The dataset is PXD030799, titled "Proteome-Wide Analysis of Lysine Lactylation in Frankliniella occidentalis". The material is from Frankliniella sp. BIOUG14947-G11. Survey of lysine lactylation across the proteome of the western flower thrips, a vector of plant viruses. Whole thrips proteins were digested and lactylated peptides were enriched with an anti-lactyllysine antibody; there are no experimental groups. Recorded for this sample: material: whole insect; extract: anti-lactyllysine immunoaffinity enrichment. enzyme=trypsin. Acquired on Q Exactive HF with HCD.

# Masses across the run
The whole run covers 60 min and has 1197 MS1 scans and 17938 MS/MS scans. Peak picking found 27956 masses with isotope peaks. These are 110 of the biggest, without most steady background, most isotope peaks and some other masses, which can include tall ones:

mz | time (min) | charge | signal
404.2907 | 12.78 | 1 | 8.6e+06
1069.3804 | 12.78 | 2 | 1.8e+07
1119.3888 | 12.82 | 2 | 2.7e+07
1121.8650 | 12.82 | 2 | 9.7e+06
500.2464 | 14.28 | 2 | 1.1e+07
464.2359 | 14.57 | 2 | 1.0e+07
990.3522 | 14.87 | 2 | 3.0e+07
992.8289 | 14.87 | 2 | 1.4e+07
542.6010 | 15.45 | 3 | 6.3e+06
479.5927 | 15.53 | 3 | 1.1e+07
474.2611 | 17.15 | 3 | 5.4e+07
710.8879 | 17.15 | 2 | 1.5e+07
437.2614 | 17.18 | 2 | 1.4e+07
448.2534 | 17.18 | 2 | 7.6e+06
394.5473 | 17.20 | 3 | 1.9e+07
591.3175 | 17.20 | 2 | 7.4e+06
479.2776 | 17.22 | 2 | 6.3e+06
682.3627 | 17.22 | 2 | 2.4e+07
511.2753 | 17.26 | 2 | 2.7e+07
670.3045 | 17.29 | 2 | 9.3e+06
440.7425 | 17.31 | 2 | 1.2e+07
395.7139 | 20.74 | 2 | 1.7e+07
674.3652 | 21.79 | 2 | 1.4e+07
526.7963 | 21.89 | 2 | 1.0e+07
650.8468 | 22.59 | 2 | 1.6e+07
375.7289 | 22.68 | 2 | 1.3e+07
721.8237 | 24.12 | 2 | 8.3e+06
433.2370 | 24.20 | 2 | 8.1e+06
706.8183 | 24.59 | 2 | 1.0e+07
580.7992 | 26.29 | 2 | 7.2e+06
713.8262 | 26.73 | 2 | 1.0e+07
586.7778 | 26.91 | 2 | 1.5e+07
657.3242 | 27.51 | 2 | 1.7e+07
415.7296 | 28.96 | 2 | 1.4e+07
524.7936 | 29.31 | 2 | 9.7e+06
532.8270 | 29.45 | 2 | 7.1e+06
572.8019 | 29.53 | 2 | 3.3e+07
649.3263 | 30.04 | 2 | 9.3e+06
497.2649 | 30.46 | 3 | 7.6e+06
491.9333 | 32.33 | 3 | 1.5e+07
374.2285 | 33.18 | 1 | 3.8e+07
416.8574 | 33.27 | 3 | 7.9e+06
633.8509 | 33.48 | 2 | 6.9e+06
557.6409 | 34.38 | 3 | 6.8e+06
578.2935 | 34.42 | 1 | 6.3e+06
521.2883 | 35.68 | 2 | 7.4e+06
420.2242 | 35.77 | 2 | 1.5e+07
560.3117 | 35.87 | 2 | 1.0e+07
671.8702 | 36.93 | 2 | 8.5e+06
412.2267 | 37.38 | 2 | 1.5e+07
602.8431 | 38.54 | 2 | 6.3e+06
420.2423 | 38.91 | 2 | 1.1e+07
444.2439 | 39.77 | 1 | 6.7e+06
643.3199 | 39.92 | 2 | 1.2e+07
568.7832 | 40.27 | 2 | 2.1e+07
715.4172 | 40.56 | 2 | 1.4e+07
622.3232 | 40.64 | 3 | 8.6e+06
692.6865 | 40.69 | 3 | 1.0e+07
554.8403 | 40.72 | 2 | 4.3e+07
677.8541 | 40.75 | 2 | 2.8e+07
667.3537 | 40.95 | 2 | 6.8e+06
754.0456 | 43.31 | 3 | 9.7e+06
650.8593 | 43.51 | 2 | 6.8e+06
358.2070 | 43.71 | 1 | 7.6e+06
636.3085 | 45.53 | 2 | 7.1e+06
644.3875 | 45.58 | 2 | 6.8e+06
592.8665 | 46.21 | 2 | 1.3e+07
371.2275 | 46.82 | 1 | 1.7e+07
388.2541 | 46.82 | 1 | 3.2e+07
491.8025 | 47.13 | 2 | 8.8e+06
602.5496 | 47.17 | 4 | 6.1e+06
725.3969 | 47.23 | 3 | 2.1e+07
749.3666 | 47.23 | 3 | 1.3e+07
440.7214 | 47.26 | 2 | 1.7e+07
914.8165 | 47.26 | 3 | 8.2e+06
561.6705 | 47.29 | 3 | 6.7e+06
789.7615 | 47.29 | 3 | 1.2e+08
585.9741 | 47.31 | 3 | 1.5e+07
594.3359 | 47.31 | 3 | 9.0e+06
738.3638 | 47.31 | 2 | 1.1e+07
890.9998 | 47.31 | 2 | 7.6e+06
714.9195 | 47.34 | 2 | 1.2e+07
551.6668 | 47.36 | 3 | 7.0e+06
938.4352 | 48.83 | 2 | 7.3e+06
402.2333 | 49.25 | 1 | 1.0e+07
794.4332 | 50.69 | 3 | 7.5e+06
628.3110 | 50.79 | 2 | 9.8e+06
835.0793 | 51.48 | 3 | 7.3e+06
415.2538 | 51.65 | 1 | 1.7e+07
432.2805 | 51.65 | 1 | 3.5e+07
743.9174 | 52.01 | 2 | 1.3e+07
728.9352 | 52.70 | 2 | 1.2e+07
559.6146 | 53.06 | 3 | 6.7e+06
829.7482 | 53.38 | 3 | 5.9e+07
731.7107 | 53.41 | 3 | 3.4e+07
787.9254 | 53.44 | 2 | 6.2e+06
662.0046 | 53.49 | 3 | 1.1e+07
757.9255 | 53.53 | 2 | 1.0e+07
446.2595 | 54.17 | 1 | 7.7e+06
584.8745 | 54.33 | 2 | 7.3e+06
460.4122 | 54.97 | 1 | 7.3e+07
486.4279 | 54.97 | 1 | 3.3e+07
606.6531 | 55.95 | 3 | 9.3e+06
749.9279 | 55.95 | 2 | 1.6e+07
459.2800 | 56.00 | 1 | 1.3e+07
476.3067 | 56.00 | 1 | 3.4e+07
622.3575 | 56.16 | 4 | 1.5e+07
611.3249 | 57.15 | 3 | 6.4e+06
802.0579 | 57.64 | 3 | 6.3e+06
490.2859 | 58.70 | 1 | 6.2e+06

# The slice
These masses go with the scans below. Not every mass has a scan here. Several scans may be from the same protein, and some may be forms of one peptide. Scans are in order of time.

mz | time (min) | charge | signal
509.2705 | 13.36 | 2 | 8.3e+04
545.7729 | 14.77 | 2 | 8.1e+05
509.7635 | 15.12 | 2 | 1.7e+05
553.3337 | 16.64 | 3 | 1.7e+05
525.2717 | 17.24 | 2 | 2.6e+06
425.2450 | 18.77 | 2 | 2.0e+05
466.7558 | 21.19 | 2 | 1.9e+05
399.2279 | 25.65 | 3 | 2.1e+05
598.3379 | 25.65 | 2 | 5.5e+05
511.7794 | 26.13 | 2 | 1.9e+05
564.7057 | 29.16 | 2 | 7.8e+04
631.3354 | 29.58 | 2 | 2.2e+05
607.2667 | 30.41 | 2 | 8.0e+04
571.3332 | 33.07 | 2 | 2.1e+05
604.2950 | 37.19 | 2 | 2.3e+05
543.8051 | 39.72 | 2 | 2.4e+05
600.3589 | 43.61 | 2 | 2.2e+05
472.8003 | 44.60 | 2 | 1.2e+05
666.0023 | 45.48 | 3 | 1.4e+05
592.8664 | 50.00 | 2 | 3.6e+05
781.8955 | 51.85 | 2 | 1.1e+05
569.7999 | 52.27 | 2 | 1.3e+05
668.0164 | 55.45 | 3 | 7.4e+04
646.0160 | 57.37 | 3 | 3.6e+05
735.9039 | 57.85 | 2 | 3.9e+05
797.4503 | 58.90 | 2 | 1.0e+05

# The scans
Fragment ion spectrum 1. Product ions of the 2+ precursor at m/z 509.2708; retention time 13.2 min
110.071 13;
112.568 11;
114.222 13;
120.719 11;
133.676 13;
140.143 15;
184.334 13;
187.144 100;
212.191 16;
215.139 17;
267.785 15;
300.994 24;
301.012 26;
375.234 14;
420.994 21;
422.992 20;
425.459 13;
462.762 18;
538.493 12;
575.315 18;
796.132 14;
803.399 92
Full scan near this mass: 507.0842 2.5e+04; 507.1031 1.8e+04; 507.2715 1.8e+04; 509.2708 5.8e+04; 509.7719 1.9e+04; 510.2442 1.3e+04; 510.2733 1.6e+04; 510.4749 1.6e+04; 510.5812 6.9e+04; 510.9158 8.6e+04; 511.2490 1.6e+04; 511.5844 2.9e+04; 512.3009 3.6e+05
Putative IDs:
* TINNAEK[Lactyl]R, 40%
From: 40S ribosomal protein S15Aa (LOC113217520, A0A6J1TNQ0, Frankliniella occidentalis), if the peptide is right
Assignments:
375.234 y2 +K[Lactyl]R
575.315 y4 +AE
803.399 y6 +NN
215.139 b2 +TI
187.144 a2

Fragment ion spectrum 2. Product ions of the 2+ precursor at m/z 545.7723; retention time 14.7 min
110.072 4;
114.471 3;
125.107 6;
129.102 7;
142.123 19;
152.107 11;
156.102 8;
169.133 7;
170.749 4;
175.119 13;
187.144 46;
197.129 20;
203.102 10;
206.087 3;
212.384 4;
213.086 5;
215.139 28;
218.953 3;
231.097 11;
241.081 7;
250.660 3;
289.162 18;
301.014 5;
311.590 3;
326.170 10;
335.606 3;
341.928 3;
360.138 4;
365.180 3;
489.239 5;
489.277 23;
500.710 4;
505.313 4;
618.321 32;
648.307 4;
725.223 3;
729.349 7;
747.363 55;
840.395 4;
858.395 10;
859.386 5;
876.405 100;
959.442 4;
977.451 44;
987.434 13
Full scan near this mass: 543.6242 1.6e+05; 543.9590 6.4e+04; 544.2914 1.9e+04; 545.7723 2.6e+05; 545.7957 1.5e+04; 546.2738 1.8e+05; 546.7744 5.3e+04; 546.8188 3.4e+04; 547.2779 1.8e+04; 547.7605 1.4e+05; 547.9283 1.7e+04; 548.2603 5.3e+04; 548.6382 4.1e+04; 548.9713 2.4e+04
Putative IDs:
* LTEEEK[Lactyl]NR, 90%
From: Alpha-S2-casein (CSN1S2, P02663, Bos taurus), a common contaminant
Assignments:
175.119 y1 +R
289.162 y2 +N
489.277 y3 +K[Lactyl]
618.321 y4 +E
747.363 y5 +E
876.405 y6 +E
977.451 y7 +T
215.139 b2 +LT
729.349 y5-H2O
365.180 y5-H2O^2+
858.395 y6-H2O
859.386 y6-NH3
959.442 y7-H2O
197.129 b2-H2O
326.170 b3-H2O
187.144 a2
203.102 int. TE-CO
213.086 int. TE-H2O
231.097 int. TE
360.138 int. TEE

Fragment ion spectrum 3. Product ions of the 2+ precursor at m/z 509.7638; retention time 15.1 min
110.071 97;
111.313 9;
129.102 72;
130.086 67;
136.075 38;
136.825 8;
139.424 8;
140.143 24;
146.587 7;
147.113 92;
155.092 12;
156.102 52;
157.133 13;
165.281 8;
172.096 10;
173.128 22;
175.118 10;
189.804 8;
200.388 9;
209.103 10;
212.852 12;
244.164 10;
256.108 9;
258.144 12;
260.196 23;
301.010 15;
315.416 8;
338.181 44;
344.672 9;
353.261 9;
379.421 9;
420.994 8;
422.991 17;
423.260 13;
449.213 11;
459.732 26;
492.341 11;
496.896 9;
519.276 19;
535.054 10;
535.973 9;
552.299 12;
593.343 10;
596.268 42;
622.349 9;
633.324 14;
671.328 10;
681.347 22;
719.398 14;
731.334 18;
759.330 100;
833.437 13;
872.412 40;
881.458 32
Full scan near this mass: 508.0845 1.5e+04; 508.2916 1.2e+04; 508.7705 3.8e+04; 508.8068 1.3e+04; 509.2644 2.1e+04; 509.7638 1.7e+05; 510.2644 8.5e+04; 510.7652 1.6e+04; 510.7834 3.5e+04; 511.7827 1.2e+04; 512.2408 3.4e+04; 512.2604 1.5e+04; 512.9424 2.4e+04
Putative IDs:
* HK[Lactyl]EEYIK, 90%
From: Cytosolic non-specific dipeptidase (LOC113203520, A0A6J1S5L1, Frankliniella occidentalis)
Assignments:
147.113 y1 +K
260.196 y2 +I
423.260 y3 +Y
552.299 y4 +E
681.347 y5 +E
881.458 y6 +K[Lactyl]
338.181 b2 +HK[Lactyl]
596.268 b4 +EE
759.330 b5 +Y
872.412 b6 +I
129.102 y1-H2O
130.086 y1-NH3
449.213 b3-H2O
731.334 a5
110.071 imm. H
136.075 imm. Y

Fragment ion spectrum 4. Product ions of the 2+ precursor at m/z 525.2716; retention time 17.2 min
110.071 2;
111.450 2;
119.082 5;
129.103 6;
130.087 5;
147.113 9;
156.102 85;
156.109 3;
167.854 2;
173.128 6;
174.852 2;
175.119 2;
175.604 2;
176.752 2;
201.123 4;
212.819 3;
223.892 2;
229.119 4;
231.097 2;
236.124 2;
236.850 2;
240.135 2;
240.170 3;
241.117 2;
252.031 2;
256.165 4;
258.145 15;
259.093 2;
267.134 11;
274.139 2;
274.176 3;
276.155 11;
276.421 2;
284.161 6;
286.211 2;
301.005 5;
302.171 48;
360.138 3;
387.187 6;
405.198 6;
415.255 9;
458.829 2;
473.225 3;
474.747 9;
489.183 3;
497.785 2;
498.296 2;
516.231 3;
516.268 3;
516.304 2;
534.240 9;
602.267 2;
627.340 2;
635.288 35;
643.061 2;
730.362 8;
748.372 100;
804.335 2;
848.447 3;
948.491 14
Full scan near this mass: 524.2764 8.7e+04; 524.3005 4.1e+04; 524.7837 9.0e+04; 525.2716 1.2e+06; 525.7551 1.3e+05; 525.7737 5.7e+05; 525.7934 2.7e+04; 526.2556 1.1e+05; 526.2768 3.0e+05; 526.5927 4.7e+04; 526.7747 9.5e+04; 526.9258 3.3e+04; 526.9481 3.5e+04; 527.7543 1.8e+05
Putative IDs:
* TK[Lactyl]LTEEEK, 90%
From: Alpha-S2-casein (CSN1S2, P02663, Bos taurus), a common contaminant
Assignments:
147.113 y1 +K
276.155 y2 +E
405.198 y3 +E
534.240 y4 +E
635.288 y5 +T
748.372 y6 +L
948.491 y7 +K[Lactyl]
474.747 y7^2+
302.171 b2 +TK[Lactyl]
415.255 b3 +L
516.304 b4 +T
129.103 y1-H2O
130.087 y1-NH3
258.145 y2-H2O
387.187 y3-H2O
516.231 y4-H2O
730.362 y6-H2O
284.161 b2-H2O
498.296 b4-H2O
627.340 b5-H2O
274.176 a2
516.268 parent-H2O^2+
231.097 int. TE
259.093 int. EE
360.138 int. TEE
473.225 int. LTEE
489.183 int. TEEE

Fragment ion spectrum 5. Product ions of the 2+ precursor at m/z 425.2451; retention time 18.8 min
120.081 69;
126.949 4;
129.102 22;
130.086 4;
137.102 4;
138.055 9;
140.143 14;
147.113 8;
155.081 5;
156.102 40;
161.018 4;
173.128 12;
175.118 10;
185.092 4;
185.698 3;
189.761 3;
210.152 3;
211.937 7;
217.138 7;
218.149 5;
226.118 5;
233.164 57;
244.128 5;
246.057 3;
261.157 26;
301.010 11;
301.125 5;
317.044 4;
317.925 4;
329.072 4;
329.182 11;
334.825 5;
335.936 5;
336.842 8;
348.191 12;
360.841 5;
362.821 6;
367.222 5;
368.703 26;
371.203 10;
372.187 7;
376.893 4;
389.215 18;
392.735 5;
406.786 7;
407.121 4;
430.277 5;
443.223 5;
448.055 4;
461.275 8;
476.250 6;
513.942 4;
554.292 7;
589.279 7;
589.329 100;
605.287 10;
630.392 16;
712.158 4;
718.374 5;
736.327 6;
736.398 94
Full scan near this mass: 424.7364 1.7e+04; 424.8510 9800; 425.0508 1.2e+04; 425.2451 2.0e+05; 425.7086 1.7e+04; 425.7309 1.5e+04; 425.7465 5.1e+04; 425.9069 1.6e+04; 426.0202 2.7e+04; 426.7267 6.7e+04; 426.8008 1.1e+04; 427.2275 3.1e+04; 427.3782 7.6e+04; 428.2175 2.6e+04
Putative IDs:
* LFAGNK[Lactyl]K, 80%
From: Protein mesh (KUF71_025618, A0AAE1LED9, Frankliniella fusca), if the peptide is right
Assignments:
147.113 y1 +K
461.275 y3 +NK[Lactyl]
589.329 y5 +AG
736.398 y6 +F
368.703 y6^2+
261.157 b2 +LF
389.215 b4 +AG
129.102 y1-H2O
130.086 y1-NH3
371.203 b4-H2O
233.164 a2
372.187 int. GNK[Lactyl]
443.223 int. AGNK[Lactyl]
120.081 imm. F

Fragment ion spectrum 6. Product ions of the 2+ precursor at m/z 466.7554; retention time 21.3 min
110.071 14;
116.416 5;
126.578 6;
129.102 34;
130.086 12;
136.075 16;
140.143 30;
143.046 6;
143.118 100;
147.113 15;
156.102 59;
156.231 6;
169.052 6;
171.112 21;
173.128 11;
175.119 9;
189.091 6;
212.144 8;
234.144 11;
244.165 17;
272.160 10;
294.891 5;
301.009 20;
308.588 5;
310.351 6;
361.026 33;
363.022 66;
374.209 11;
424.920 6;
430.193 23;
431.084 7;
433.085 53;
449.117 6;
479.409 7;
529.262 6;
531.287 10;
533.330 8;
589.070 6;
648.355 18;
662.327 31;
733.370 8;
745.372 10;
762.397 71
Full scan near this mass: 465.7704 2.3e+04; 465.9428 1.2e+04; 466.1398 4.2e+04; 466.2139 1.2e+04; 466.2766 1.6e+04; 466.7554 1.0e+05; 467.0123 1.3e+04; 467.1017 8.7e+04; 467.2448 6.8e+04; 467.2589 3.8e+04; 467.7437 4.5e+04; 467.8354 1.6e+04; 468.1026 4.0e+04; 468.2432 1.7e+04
Putative IDs:
* GINDK[Lactyl]VSK, 90%
From: long-chain-fatty-acid--CoA ligase (LOC113214927, A0A9C6X1Y3, Frankliniella occidentalis)
Assignments:
147.113 y1 +K
234.144 y2 +S
533.330 y4 +K[Lactyl]V
648.355 y5 +D
762.397 y6 +N
171.112 b2 +GI
129.102 y1-H2O
130.086 y1-NH3
745.372 y6-NH3
143.118 a2
430.193 int. NDK[Lactyl]
529.262 int. NDK[Lactyl]V

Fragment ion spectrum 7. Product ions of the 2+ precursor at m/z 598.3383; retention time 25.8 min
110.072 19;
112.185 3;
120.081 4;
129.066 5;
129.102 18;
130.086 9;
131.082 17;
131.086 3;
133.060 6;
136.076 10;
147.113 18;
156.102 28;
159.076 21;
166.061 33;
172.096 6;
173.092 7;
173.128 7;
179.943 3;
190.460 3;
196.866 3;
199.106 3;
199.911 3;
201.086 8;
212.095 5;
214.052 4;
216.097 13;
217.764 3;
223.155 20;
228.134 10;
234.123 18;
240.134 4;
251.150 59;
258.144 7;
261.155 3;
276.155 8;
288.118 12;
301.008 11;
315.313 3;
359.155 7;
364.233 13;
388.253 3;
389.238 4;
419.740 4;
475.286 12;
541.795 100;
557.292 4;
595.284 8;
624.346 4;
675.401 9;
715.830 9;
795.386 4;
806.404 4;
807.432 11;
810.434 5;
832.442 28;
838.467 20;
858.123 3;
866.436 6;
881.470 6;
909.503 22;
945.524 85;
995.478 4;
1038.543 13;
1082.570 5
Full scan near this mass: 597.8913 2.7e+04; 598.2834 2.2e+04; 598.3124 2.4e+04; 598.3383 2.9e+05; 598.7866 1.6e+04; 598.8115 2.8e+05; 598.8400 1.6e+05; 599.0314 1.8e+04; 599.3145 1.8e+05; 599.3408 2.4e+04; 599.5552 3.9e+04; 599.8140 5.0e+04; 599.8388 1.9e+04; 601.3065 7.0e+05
Putative IDs:
* IHLNEK[Lactyl]IEK, 90%
From: CDGSH iron-sulfur domain-containing protein 2 homologue (LOC113204050, A0A6J1S102, Frankliniella occidentalis)
Assignments:
147.113 y1 +K
276.155 y2 +E
389.238 y3 +I
832.442 y6 +NEK[Lactyl]
945.524 y7 +L
541.795 y8^2+ +H
251.150 b2 +IH
364.233 b3 +L
807.432 b6 +NEK[Lactyl]
129.102 y1-H2O
130.086 y1-NH3
258.144 y2-H2O
223.155 a2
228.134 int. LN
557.292 int. LNEK[Lactyl]
110.072 imm. H

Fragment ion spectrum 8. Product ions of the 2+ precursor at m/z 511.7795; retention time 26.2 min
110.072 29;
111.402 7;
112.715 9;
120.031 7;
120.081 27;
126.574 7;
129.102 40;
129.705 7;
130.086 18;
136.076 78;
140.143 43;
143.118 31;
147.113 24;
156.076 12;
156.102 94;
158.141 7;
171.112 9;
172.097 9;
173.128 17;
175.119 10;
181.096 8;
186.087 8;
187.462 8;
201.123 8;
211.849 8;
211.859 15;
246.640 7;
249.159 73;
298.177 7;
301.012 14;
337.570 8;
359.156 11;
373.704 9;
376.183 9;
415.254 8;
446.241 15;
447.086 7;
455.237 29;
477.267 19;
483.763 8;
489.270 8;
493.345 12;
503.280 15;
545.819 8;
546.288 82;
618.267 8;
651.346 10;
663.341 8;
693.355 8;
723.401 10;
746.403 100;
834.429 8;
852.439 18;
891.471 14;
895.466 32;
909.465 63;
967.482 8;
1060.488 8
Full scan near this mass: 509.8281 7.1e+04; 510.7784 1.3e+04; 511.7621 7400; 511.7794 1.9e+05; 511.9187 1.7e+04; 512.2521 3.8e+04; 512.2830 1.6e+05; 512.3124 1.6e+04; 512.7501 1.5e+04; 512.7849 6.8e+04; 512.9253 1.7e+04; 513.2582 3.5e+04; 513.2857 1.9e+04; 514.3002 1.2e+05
Putative IDs:
* IYK[Lactyl]GINDK, 90%
From: long-chain-fatty-acid--CoA ligase (LOC113214927, A0A9C6X1Y3, Frankliniella occidentalis)
Assignments:
147.113 y1 +K
376.183 y3 +ND
489.270 y4 +I
546.288 y5 +G
746.403 y6 +K[Lactyl]
373.704 y6^2+
909.465 y7 +Y
455.237 y7^2+
477.267 b3 +IYK[Lactyl]
129.102 y1-H2O
130.086 y1-NH3
359.156 y3-NH3
249.159 a2
143.118 int. GI-CO
171.112 int. GI
136.076 imm. Y

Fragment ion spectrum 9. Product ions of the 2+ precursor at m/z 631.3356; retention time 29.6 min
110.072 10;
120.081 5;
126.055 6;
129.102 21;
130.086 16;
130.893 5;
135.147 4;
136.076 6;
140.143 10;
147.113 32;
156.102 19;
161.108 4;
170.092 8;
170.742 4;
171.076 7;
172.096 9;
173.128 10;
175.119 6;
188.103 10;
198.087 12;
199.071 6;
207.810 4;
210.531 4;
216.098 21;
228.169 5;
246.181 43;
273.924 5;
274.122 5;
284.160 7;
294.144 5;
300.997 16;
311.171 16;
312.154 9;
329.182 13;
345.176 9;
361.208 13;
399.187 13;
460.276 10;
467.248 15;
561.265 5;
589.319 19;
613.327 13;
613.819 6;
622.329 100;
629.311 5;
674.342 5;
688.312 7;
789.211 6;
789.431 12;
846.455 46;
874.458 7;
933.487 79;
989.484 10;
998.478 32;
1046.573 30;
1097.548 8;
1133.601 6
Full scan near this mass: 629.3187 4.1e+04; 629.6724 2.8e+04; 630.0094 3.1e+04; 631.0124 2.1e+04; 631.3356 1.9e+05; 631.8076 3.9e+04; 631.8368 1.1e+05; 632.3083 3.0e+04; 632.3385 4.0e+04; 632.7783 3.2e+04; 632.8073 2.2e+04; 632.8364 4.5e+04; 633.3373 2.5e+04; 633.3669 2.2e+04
Putative IDs:
* QSISGK[Lactyl]EVDVK, 90%
From: RNA-binding protein squid isoform X1 (LOC113216628, A0A6J1TFU9, Frankliniella occidentalis)
Assignments:
147.113 y1 +K
246.181 y2 +V
361.208 y3 +D
460.276 y4 +V
589.319 y5 +E
789.431 y6 +K[Lactyl]
846.455 y7 +G
933.487 y8 +S
467.248 y8^2+
1046.573 y9 +I
1133.601 y10 +S
216.098 b2 +QS
329.182 b3 +I
129.102 y1-H2O
130.086 y1-NH3
228.169 y2-H2O
198.087 b2-H2O
199.071 b2-NH3
311.171 b3-H2O
312.154 b3-NH3
399.187 b4-NH3
998.478 b9-H2O
1097.548 b10-H2O
188.103 a2
622.329 parent-H2O^2+
345.176 int. SGK[Lactyl]

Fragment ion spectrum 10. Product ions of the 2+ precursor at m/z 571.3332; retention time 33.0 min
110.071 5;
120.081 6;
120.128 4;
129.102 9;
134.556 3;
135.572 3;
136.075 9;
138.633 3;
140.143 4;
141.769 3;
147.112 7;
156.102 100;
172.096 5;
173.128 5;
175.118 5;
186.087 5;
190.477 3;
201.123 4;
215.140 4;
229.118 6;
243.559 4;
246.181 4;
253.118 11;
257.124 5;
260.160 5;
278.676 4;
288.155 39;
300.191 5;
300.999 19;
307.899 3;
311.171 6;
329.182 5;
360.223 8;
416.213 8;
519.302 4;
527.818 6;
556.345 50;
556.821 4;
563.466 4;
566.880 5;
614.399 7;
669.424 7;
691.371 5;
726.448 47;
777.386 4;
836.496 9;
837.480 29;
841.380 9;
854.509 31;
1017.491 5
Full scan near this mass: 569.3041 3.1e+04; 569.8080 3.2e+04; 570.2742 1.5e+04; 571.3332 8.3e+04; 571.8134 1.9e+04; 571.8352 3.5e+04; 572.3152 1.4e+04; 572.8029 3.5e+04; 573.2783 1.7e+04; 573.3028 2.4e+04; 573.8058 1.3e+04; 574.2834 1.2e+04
Putative IDs:
* SK[Lactyl]QGLPVNVK, 90%
From: Cytosolic non-specific dipeptidase (LOC113203520, A0A6J1S5L1, Frankliniella occidentalis)
Assignments:
147.112 y1 +K
246.181 y2 +V
360.223 y3 +N
556.345 y5 +PV
278.676 y5^2+
669.424 y6 +L
726.448 y7 +G
854.509 y8 +Q
527.818 y9^2+ +K[Lactyl]
288.155 b2 +SK[Lactyl]
416.213 b3 +Q
129.102 y1-H2O
837.480 y8-NH3
519.302 y9-NH3^2+
260.160 a2
186.087 int. QG
311.171 int. PVN
329.182 int. K[Lactyl]Q

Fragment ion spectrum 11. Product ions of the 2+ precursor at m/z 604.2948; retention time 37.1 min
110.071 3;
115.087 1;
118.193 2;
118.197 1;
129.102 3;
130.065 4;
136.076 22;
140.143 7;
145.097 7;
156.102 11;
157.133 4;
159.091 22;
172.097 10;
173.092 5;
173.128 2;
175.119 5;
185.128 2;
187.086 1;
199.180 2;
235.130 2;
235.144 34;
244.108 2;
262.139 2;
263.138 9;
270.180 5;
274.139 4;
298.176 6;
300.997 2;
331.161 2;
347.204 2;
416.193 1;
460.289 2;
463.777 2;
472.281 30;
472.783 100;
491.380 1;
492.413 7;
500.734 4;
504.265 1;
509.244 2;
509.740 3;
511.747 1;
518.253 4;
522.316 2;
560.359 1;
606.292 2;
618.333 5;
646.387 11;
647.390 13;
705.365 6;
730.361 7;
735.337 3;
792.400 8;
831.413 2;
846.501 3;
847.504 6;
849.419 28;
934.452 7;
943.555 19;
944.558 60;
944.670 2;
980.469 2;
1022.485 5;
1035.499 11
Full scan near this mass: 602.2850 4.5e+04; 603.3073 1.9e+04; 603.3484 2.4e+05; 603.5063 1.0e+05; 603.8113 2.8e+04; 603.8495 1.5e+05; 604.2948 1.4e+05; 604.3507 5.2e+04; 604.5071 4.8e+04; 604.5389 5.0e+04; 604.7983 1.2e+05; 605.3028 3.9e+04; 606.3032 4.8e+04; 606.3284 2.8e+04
Putative IDs:
* TAWGSSGK[Lactyl]WR, 85%
From: Uncharacterized protein LOC113218205 (LOC113218205, A0A6J1TRV4, Frankliniella occidentalis)
Assignments:
175.119 y1 +R
618.333 y4 +GK[Lactyl]W
705.365 y5 +S
792.400 y6 +S
849.419 y7 +G
1035.499 y8 +W
518.253 y8^2+
173.092 b2 +TA
416.193 b4 +WG
831.413 y7-H2O
509.244 y8-H2O^2+
509.740 y8-NH3^2+
145.097 a2
159.091 imm. W

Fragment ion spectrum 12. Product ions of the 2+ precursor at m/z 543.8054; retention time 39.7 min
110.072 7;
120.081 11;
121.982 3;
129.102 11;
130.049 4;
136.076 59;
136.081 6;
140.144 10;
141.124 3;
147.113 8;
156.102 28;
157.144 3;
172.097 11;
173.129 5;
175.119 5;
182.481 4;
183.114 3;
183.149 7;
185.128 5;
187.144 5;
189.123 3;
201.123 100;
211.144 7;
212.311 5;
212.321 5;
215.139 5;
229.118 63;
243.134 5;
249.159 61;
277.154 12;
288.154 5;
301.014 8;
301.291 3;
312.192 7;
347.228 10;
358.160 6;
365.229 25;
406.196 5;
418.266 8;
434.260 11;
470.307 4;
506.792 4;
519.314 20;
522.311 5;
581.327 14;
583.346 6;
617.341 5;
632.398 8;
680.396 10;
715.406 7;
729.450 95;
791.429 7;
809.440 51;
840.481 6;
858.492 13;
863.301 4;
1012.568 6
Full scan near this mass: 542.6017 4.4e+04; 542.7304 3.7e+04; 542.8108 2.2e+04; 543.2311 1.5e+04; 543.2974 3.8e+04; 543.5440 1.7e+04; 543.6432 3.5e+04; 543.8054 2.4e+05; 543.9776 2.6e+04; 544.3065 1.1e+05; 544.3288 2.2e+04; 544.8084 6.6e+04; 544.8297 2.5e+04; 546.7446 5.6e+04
Putative IDs:
* DLEPLTAK[Lactyl]K, 90%
From: Proteasome subunit beta (LOC113206116, A0A6J1S9U4, Frankliniella occidentalis)
Assignments:
147.113 y1 +K
347.228 y2 +K[Lactyl]
418.266 y3 +A
519.314 y4 +T
632.398 y5 +L
729.450 y6 +P
365.229 y6^2+
858.492 y7 +E
229.118 b2 +DL
358.160 b3 +E
129.102 y1-H2O
840.481 y7-H2O
201.123 a2
183.149 int. PL-CO
187.144 int. LT-CO
211.144 int. PL
215.139 int. LT
243.134 int. LE
312.192 int. PLT
583.346 int. PLTAK[Lactyl]

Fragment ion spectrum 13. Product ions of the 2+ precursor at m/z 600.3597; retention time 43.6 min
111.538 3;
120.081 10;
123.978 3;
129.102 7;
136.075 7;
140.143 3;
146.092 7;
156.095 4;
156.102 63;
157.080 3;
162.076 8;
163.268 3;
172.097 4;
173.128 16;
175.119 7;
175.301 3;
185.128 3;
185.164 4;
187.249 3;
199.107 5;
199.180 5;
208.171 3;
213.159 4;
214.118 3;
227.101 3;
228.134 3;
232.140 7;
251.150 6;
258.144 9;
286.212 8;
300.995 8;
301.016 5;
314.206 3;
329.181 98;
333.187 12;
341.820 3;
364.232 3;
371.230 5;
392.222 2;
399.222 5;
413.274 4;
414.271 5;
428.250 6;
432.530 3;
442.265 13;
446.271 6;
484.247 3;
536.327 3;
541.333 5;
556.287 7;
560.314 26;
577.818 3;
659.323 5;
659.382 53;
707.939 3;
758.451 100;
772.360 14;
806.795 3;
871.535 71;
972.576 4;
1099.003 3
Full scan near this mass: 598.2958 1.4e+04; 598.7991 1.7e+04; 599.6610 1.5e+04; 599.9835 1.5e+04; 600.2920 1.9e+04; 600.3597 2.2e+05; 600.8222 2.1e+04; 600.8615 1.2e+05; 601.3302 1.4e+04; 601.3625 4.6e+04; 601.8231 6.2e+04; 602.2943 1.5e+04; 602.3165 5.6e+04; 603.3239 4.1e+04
Putative IDs:
* AGK[Lactyl]IVVNLTGR, 90%
From: 40S ribosomal protein S15Aa (LOC113217520, A0A6J1TNQ0, Frankliniella occidentalis)
Assignments:
175.119 y1 +R
232.140 y2 +G
333.187 y3 +T
446.271 y4 +L
560.314 y5 +N
659.382 y6 +V
758.451 y7 +V
871.535 y8 +I
536.327 y9^2+ +K[Lactyl]
329.181 b3 +AGK[Lactyl]
442.265 b4 +I
541.333 b5 +V
414.271 a4
185.164 int. IV-CO
213.159 int. IV
214.118 int. VN
228.134 int. NL
258.144 int. GK[Lactyl]
286.212 int. K[Lactyl]I-CO
314.206 int. K[Lactyl]I
371.230 int. GK[Lactyl]I
413.274 int. K[Lactyl]IV
428.250 int. VNLT

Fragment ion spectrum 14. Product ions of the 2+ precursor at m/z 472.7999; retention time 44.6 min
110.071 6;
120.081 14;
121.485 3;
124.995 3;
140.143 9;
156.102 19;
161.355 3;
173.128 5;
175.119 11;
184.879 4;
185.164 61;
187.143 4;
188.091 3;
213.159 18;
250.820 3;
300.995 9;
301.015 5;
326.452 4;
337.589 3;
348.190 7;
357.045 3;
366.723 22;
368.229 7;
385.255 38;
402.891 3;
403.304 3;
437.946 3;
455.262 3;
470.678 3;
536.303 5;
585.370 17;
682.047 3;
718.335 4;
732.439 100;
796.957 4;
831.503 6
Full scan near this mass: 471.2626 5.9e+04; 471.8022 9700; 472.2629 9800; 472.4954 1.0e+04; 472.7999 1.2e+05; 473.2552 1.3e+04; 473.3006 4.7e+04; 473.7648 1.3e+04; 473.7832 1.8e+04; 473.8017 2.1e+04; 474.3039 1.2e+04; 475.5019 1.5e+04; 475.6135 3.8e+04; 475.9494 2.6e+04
Putative IDs:
* LVFK[Lactyl]PIR, 90%
From: long-chain-fatty-acid--CoA ligase (LOC113214927, A0A9C6X1Y3, Frankliniella occidentalis)
Assignments:
175.119 y1 +R
385.255 y3 +PI
585.370 y4 +K[Lactyl]
732.439 y5 +F
366.723 y5^2+
831.503 y6 +V
213.159 b2 +LV
368.229 y3-NH3
185.164 a2
348.190 int. FK[Lactyl]
120.081 imm. F

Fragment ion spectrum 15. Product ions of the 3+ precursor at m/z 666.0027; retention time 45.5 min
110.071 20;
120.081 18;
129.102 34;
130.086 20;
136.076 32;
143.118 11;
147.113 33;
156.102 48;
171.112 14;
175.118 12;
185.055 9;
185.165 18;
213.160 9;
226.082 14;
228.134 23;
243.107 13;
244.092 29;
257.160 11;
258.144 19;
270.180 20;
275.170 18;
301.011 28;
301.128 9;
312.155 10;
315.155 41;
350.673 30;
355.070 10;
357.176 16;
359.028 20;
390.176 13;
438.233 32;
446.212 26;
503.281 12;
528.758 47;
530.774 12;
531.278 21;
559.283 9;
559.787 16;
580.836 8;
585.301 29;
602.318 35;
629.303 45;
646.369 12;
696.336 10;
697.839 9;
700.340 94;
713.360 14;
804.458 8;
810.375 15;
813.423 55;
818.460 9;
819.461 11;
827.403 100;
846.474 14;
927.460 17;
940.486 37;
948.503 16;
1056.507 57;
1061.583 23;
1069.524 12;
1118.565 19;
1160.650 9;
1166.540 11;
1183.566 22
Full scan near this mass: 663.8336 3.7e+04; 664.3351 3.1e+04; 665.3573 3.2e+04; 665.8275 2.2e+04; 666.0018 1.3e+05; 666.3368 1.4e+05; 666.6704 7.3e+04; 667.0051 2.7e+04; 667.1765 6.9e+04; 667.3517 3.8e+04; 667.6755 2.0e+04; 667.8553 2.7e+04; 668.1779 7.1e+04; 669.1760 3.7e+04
Putative IDs:
* HYQK[Lactyl]ALNEINQFYQK, 90%
From: Alpha-S2-casein (CSN1S2, P02663, Bos taurus), a common contaminant
Assignments:
147.113 y1 +K
275.170 y2 +Q
438.233 y3 +Y
585.301 y4 +F
713.360 y5 +Q
827.403 y6 +N
940.486 y7 +I
1069.524 y8 +E
1183.566 y9 +N
301.128 b2 +HY
629.303 b4 +QK[Lactyl]
315.155 b4^2+
700.340 b5 +A
350.673 b5^2+
813.423 b6 +L
927.460 b7 +N
1056.507 b8 +E
528.758 b8^2+
129.102 y1-H2O
130.086 y1-NH3
257.160 y2-H2O
258.144 y2-NH3
696.336 y5-NH3
810.375 y6-NH3
1166.540 y9-NH3
697.839 b11-NH3^2+
226.082 int. NE-H2O
228.134 int. LN
243.107 int. NQ
244.092 int. NE
357.176 int. LNE
390.176 int. NQF
110.071 imm. H
120.081 imm. F
136.076 imm. Y

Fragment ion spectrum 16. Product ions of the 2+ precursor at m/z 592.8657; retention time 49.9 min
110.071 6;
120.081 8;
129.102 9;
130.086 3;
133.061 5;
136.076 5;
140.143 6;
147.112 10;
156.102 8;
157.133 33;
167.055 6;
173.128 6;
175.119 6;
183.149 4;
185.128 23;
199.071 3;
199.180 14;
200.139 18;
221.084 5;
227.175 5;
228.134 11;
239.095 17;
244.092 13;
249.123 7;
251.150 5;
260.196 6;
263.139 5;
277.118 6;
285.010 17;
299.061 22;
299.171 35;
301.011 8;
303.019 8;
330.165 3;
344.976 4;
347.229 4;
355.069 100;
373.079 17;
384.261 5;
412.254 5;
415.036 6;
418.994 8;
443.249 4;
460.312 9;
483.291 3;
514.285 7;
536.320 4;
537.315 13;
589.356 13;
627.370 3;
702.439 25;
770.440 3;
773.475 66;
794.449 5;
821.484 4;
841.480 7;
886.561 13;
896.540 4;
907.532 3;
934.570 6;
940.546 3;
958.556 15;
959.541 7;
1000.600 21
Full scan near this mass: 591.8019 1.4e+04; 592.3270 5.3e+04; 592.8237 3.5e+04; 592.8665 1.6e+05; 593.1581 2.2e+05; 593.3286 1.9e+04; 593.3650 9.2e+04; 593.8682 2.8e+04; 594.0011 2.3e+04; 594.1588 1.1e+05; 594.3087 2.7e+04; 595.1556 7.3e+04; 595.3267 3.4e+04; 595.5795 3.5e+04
Putative IDs:
* ALNIAIEK[Lactyl]IK, 90%
From: Eukaryotic translation initiation factor 2 subunit 1 (LOC113211138, A0A6J1SWG5, Frankliniella occidentalis)
Assignments:
147.112 y1 +K
260.196 y2 +I
460.312 y3 +K[Lactyl]
589.356 y4 +E
702.439 y5 +I
773.475 y6 +A
886.561 y7 +I
1000.600 y8 +N
185.128 b2 +AL
299.171 b3 +N
412.254 b4 +I
483.291 b5 +A
129.102 y1-H2O
130.086 y1-NH3
157.133 a2
384.261 a4
443.249 int. IEK[Lactyl]
514.285 int. AIEK[Lactyl]

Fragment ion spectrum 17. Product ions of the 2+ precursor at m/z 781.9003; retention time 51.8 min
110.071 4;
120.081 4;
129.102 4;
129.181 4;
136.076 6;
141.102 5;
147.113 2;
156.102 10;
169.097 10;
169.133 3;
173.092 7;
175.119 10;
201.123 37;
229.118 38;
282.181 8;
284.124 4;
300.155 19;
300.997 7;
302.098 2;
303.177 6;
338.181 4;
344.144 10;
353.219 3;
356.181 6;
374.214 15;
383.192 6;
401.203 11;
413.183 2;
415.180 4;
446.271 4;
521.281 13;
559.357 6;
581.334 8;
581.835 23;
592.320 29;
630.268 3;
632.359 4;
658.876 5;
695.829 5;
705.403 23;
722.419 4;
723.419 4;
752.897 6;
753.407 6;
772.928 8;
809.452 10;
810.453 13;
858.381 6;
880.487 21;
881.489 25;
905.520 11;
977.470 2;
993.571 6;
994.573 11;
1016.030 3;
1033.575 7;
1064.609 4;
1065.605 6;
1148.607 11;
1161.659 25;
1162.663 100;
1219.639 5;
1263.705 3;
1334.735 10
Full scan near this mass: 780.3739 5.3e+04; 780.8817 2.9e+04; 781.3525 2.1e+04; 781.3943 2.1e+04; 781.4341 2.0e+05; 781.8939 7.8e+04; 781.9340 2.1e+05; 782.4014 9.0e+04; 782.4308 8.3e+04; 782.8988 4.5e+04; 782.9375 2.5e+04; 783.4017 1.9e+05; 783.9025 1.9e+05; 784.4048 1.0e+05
Putative IDs:
* DIDADQK[Lactyl]IAFAQR, 90%
From: Pre-mRNA-processing factor 39 (LOC113210258, A0A6J1SSV3, Frankliniella occidentalis)
Assignments:
175.119 y1 +R
303.177 y2 +Q
374.214 y3 +A
521.281 y4 +F
592.320 y5 +A
705.403 y6 +I
905.520 y7 +K[Lactyl]
1033.575 y8 +Q
1148.607 y9 +D
1219.639 y10 +A
229.118 b2 +DI
344.144 b3 +D
415.180 b4 +A
858.381 b7 +DQK[Lactyl]
201.123 a2
300.155 int. IDA
302.098 int. DAD
120.081 imm. F

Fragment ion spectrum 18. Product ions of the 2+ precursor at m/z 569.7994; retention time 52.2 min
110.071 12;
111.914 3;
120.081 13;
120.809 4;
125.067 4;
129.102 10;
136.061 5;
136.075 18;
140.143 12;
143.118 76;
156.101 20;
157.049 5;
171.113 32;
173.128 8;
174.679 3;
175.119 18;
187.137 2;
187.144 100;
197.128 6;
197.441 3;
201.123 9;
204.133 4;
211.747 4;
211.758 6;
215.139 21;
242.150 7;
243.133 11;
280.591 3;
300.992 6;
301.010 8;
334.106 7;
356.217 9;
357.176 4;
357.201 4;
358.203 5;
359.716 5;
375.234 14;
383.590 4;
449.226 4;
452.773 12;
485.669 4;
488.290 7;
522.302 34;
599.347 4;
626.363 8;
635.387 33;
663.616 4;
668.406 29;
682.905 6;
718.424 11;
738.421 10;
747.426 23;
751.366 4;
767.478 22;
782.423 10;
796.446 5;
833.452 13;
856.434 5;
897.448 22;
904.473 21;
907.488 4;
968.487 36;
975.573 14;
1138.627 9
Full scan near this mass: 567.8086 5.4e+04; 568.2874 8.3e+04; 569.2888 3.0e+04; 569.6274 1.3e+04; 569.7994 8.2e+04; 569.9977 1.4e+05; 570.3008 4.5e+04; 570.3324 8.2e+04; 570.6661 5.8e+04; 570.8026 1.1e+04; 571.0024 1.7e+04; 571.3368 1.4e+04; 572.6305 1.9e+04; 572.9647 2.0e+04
Putative IDs:
* GIADM[Oxidation]LFK[Lactyl]R, 90%
From: Complex III subunit 9 (LOC113217923, A0A6J1TLY9, Frankliniella occidentalis)
Assignments:
175.119 y1 +R
375.234 y2 +K[Lactyl]
522.302 y3 +F
635.387 y4 +L
782.423 y5 +M[Oxidation]
897.448 y6 +D
449.226 y6^2+
968.487 y7 +A
171.113 b2 +GI
242.150 b3 +A
357.176 b4 +D
718.424 y5-CH4SO
833.452 y6-CH4SO
143.118 a2
334.106 int. ADM[Oxidation]
120.081 imm. F

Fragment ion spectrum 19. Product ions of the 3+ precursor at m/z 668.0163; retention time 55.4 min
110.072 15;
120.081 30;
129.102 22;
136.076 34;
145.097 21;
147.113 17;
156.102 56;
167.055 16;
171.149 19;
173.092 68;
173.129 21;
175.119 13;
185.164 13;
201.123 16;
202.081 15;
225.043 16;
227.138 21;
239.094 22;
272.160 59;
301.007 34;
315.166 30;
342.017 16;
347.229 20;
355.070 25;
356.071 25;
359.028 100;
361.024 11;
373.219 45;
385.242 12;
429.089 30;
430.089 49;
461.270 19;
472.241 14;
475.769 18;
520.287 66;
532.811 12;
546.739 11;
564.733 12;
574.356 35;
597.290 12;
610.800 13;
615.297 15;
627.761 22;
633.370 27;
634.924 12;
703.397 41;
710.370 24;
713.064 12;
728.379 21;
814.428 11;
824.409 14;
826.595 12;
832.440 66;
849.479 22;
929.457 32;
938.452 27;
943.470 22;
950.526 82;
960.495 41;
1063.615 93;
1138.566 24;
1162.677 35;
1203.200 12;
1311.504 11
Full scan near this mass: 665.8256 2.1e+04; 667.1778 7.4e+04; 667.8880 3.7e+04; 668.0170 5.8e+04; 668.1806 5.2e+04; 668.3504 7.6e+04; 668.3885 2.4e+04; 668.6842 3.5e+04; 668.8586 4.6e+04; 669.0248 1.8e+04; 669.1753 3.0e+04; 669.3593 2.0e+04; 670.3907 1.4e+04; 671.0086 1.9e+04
Putative IDs:
* EKEDLISNLQEELNK[Lactyl]K, 90%
From: Endoplasmic reticulum transmembrane protein (LOC113211608, A0A6J1SY69, Frankliniella occidentalis)
Assignments:
147.113 y1 +K
347.229 y2 +K[Lactyl]
461.270 y3 +N
574.356 y4 +L
703.397 y5 +E
832.440 y6 +E
960.495 y7 +Q
615.297 b5
728.379 b6 +I
929.457 b8 +SN
129.102 y1-H2O
814.428 y6-H2O
943.470 y7-NH3
472.241 y7-NH3^2+
597.290 b5-H2O
710.370 b6-H2O
315.166 int. ISN

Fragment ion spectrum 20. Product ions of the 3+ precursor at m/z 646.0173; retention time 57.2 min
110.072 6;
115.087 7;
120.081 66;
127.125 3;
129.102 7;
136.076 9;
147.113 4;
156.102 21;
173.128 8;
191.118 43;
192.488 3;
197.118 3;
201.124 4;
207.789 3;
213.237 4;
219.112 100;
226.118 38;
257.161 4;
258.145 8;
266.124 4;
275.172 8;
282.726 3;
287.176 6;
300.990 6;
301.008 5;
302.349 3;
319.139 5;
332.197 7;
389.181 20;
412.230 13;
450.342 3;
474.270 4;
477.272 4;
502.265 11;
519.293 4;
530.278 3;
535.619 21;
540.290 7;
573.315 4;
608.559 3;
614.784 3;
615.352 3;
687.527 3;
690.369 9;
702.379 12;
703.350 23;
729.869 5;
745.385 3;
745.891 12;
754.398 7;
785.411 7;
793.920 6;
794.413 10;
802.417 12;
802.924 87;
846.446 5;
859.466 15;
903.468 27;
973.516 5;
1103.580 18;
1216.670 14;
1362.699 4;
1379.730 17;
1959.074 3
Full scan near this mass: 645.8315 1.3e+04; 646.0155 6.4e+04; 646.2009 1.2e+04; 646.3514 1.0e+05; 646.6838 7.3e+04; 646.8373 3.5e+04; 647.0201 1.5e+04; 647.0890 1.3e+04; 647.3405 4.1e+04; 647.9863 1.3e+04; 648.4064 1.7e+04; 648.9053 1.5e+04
Putative IDs:
* FALPQYLK[Lactyl]TVYQHQK, 90%
From: Alpha-S2-casein (CSN1S2, P02663, Bos taurus), a common contaminant
Assignments:
147.113 y1 +K
275.172 y2 +Q
412.230 y3 +H
540.290 y4 +Q
703.350 y5 +Y
802.417 y6 +V
903.468 y7 +T
1103.580 y8 +K[Lactyl]
1216.670 y9 +L
1379.730 y10 +Y
690.369 y10^2+
754.398 y11^2+ +Q
802.924 y12^2+ +P
535.619 y12^3+
859.466 y13^2+ +L
573.315 y13^3+
219.112 b2 +FA
332.197 b3 +L
129.102 y1-H2O
257.161 y2-H2O
258.145 y2-NH3
1362.699 y10-NH3
745.891 y11-NH3^2+
793.920 y12-H2O^2+
794.413 y12-NH3^2+
191.118 a2
173.128 int. TV-CO
201.124 int. TV
226.118 int. PQ
266.124 int. QH
389.181 int. PQY
477.272 int. YLK[Lactyl]
502.265 int. LPQY
702.379 int. PQYLK[Lactyl]
110.072 imm. H
120.081 imm. F
136.076 imm. Y

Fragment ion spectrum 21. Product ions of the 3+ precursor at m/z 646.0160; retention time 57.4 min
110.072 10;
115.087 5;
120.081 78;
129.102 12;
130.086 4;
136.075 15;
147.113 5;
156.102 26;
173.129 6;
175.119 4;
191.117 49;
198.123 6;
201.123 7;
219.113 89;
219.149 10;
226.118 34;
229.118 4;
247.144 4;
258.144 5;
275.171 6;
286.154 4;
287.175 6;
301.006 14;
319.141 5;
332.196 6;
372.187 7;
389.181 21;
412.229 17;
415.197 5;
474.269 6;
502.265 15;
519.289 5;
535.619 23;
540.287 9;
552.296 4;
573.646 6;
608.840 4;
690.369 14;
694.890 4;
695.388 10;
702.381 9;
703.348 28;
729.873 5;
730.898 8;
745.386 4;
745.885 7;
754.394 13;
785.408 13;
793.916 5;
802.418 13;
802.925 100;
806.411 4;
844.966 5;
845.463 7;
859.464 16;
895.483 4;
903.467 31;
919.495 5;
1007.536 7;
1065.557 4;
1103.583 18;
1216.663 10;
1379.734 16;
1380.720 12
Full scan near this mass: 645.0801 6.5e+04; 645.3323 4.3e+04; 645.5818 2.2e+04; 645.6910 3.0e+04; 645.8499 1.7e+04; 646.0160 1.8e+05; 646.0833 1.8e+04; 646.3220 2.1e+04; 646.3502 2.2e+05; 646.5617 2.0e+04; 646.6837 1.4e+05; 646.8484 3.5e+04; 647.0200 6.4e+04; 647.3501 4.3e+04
The same precursor as scan 20 and at about the same time. Shared peaks include that scan's y8, y9, y10, y10^2+, y11^2+, y12^2+, y12^3+ and y13^2+.
Putative IDs:
* FALPQYLK[Lactyl]TVYQHQK, 90%
From: Alpha-S2-casein (CSN1S2, P02663, Bos taurus), a common contaminant
Assignments:
147.113 y1 +K
275.171 y2 +Q
412.229 y3 +H
540.287 y4 +Q
703.348 y5 +Y
802.418 y6 +V
903.467 y7 +T
1103.583 y8 +K[Lactyl]
552.296 y8^2+
1216.663 y9 +L
608.840 y9^2+
1379.734 y10 +Y
690.369 y10^2+
754.394 y11^2+ +Q
802.925 y12^2+ +P
535.619 y12^3+
859.464 y13^2+ +L
219.113 b2 +FA
332.196 b3 +L
129.102 y1-H2O
130.086 y1-NH3
258.144 y2-NH3
745.386 y11-H2O^2+
745.885 y11-NH3^2+
793.916 y12-H2O^2+
191.117 a2
173.129 int. TV-CO
198.123 int. PQ-CO
201.123 int. TV
226.118 int. PQ
389.181 int. PQY
502.265 int. LPQY
702.381 int. PQYLK[Lactyl]
110.072 imm. H
120.081 imm. F
136.075 imm. Y

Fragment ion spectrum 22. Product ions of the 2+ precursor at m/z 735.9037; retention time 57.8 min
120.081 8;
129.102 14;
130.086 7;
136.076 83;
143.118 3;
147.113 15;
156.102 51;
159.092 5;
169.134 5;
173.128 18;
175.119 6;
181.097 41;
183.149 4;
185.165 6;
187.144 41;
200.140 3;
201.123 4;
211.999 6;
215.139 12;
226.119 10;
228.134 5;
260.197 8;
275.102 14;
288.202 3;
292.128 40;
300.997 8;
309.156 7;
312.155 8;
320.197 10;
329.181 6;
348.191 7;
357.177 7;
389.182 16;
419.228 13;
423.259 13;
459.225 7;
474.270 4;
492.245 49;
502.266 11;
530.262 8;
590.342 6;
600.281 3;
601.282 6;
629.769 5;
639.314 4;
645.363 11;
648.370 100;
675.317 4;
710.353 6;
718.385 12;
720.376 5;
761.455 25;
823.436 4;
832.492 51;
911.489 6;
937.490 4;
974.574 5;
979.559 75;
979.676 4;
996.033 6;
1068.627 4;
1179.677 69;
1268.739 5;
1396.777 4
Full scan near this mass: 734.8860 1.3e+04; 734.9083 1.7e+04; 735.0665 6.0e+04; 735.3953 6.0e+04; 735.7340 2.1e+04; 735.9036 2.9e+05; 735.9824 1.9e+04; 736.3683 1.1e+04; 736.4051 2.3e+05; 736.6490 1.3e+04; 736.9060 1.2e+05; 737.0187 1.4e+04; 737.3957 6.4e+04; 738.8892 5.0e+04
Putative IDs:
* YQK[Lactyl]FALPQYLK, 90%
From: Alpha-S2-casein (CSN1S2, P02663, Bos taurus), a common contaminant
Assignments:
147.113 y1 +K
260.197 y2 +L
423.259 y3 +Y
648.370 y5 +PQ
761.455 y6 +L
832.492 y7 +A
979.559 y8 +F
1179.677 y9 +K[Lactyl]
590.342 y9^2+
292.128 b2 +YQ
492.245 b3 +K[Lactyl]
639.314 b4 +F
710.353 b5 +A
823.436 b6 +L
129.102 y1-H2O
130.086 y1-NH3
275.102 b2-NH3
226.119 int. PQ
320.197 int. K[Lactyl]F-CO
329.181 int. QK[Lactyl]
348.191 int. K[Lactyl]F
389.182 int. PQY
419.228 int. K[Lactyl]FA
502.266 int. LPQY
120.081 imm. F
136.076 imm. Y

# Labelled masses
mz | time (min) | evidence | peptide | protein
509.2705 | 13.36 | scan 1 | TINNAEK[Lactyl]R (only a guess) | 40S ribosomal protein S15Aa (A0A6J1TNQ0), if the peptide is right
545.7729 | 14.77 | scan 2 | LTEEEK[Lactyl]NR | CSN1S2 of Bos taurus, a contaminant
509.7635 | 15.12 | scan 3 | HK[Lactyl]EEYIK | Cytosolic non-specific dipeptidase (A0A6J1S5L1)
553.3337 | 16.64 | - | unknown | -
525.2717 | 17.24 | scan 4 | TK[Lactyl]LTEEEK | CSN1S2 of Bos taurus, a contaminant
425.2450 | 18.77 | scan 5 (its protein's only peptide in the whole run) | LFAGNK[Lactyl]K (uncertain) | Protein mesh (A0AAE1LED9), if the peptide is right (rests on one peptide)
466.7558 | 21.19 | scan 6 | GINDK[Lactyl]VSK | long-chain-fatty-acid--CoA ligase (A0A9C6X1Y3)
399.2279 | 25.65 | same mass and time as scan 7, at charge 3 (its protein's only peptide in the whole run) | IHLNEK[Lactyl]IEK | CDGSH iron-sulfur domain-containing protein 2 homologue (A0A6J1S102) (rests on one peptide)
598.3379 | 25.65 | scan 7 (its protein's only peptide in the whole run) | IHLNEK[Lactyl]IEK | CDGSH iron-sulfur domain-containing protein 2 homologue (A0A6J1S102) (rests on one peptide)
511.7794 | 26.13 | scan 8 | IYK[Lactyl]GINDK | long-chain-fatty-acid--CoA ligase (A0A9C6X1Y3)
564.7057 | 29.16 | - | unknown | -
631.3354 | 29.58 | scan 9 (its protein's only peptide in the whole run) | QSISGK[Lactyl]EVDVK | RNA-binding protein squid isoform X1 (A0A6J1TFU9) (rests on one peptide)
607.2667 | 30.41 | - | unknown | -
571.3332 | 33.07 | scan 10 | SK[Lactyl]QGLPVNVK | Cytosolic non-specific dipeptidase (A0A6J1S5L1)
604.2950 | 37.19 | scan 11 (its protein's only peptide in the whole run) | TAWGSSGK[Lactyl]WR | Uncharacterized protein LOC113218205 (A0A6J1TRV4) (rests on one peptide)
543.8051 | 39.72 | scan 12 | DLEPLTAK[Lactyl]K | Proteasome subunit beta (A0A6J1S9U4)
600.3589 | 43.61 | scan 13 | AGK[Lactyl]IVVNLTGR | 40S ribosomal protein S15Aa (A0A6J1TNQ0)
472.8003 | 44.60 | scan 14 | LVFK[Lactyl]PIR | long-chain-fatty-acid--CoA ligase (A0A9C6X1Y3)
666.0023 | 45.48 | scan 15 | HYQK[Lactyl]ALNEINQFYQK | CSN1S2 of Bos taurus, a contaminant
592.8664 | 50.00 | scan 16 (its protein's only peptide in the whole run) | ALNIAIEK[Lactyl]IK | Eukaryotic translation initiation factor 2 subunit 1 (A0A6J1SWG5) (rests on one peptide)
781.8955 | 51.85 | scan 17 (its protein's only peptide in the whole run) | DIDADQK[Lactyl]IAFAQR | Pre-mRNA-processing factor 39 (A0A6J1SSV3) (rests on one peptide)
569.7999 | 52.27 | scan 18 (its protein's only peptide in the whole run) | GIADM[Oxidation]LFK[Lactyl]R | Complex III subunit 9 (A0A6J1TLY9) (rests on one peptide)
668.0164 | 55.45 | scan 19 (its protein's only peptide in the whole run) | EKEDLISNLQEELNK[Lactyl]K | Endoplasmic reticulum transmembrane protein (A0A6J1SY69) (rests on one peptide)
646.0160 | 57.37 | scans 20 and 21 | FALPQYLK[Lactyl]TVYQHQK | CSN1S2 of Bos taurus, a contaminant
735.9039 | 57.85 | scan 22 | YQK[Lactyl]FALPQYLK | CSN1S2 of Bos taurus, a contaminant
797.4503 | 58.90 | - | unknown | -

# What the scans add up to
- Scans 2, 4, 15, 20, 21 and 22: 5 peptides of Alpha-S2-casein (CSN1S2, P02663, Bos taurus), a common contaminant. These scans cover residues 92-106, 166-175 and 186-203 of its 222 residues.
- Scans 3 and 10: 2 peptides of Cytosolic non-specific dipeptidase (LOC113203520, A0A6J1S5L1, Frankliniella occidentalis). These scans cover residues 17-23 and 153-162 of its 476 residues.
- Scans 6, 8 and 14: 3 peptides of long-chain-fatty-acid--CoA ligase (LOC113214927, A0A9C6X1Y3, Frankliniella occidentalis). These scans cover residues 389-399 and 431-437 of its 718 residues.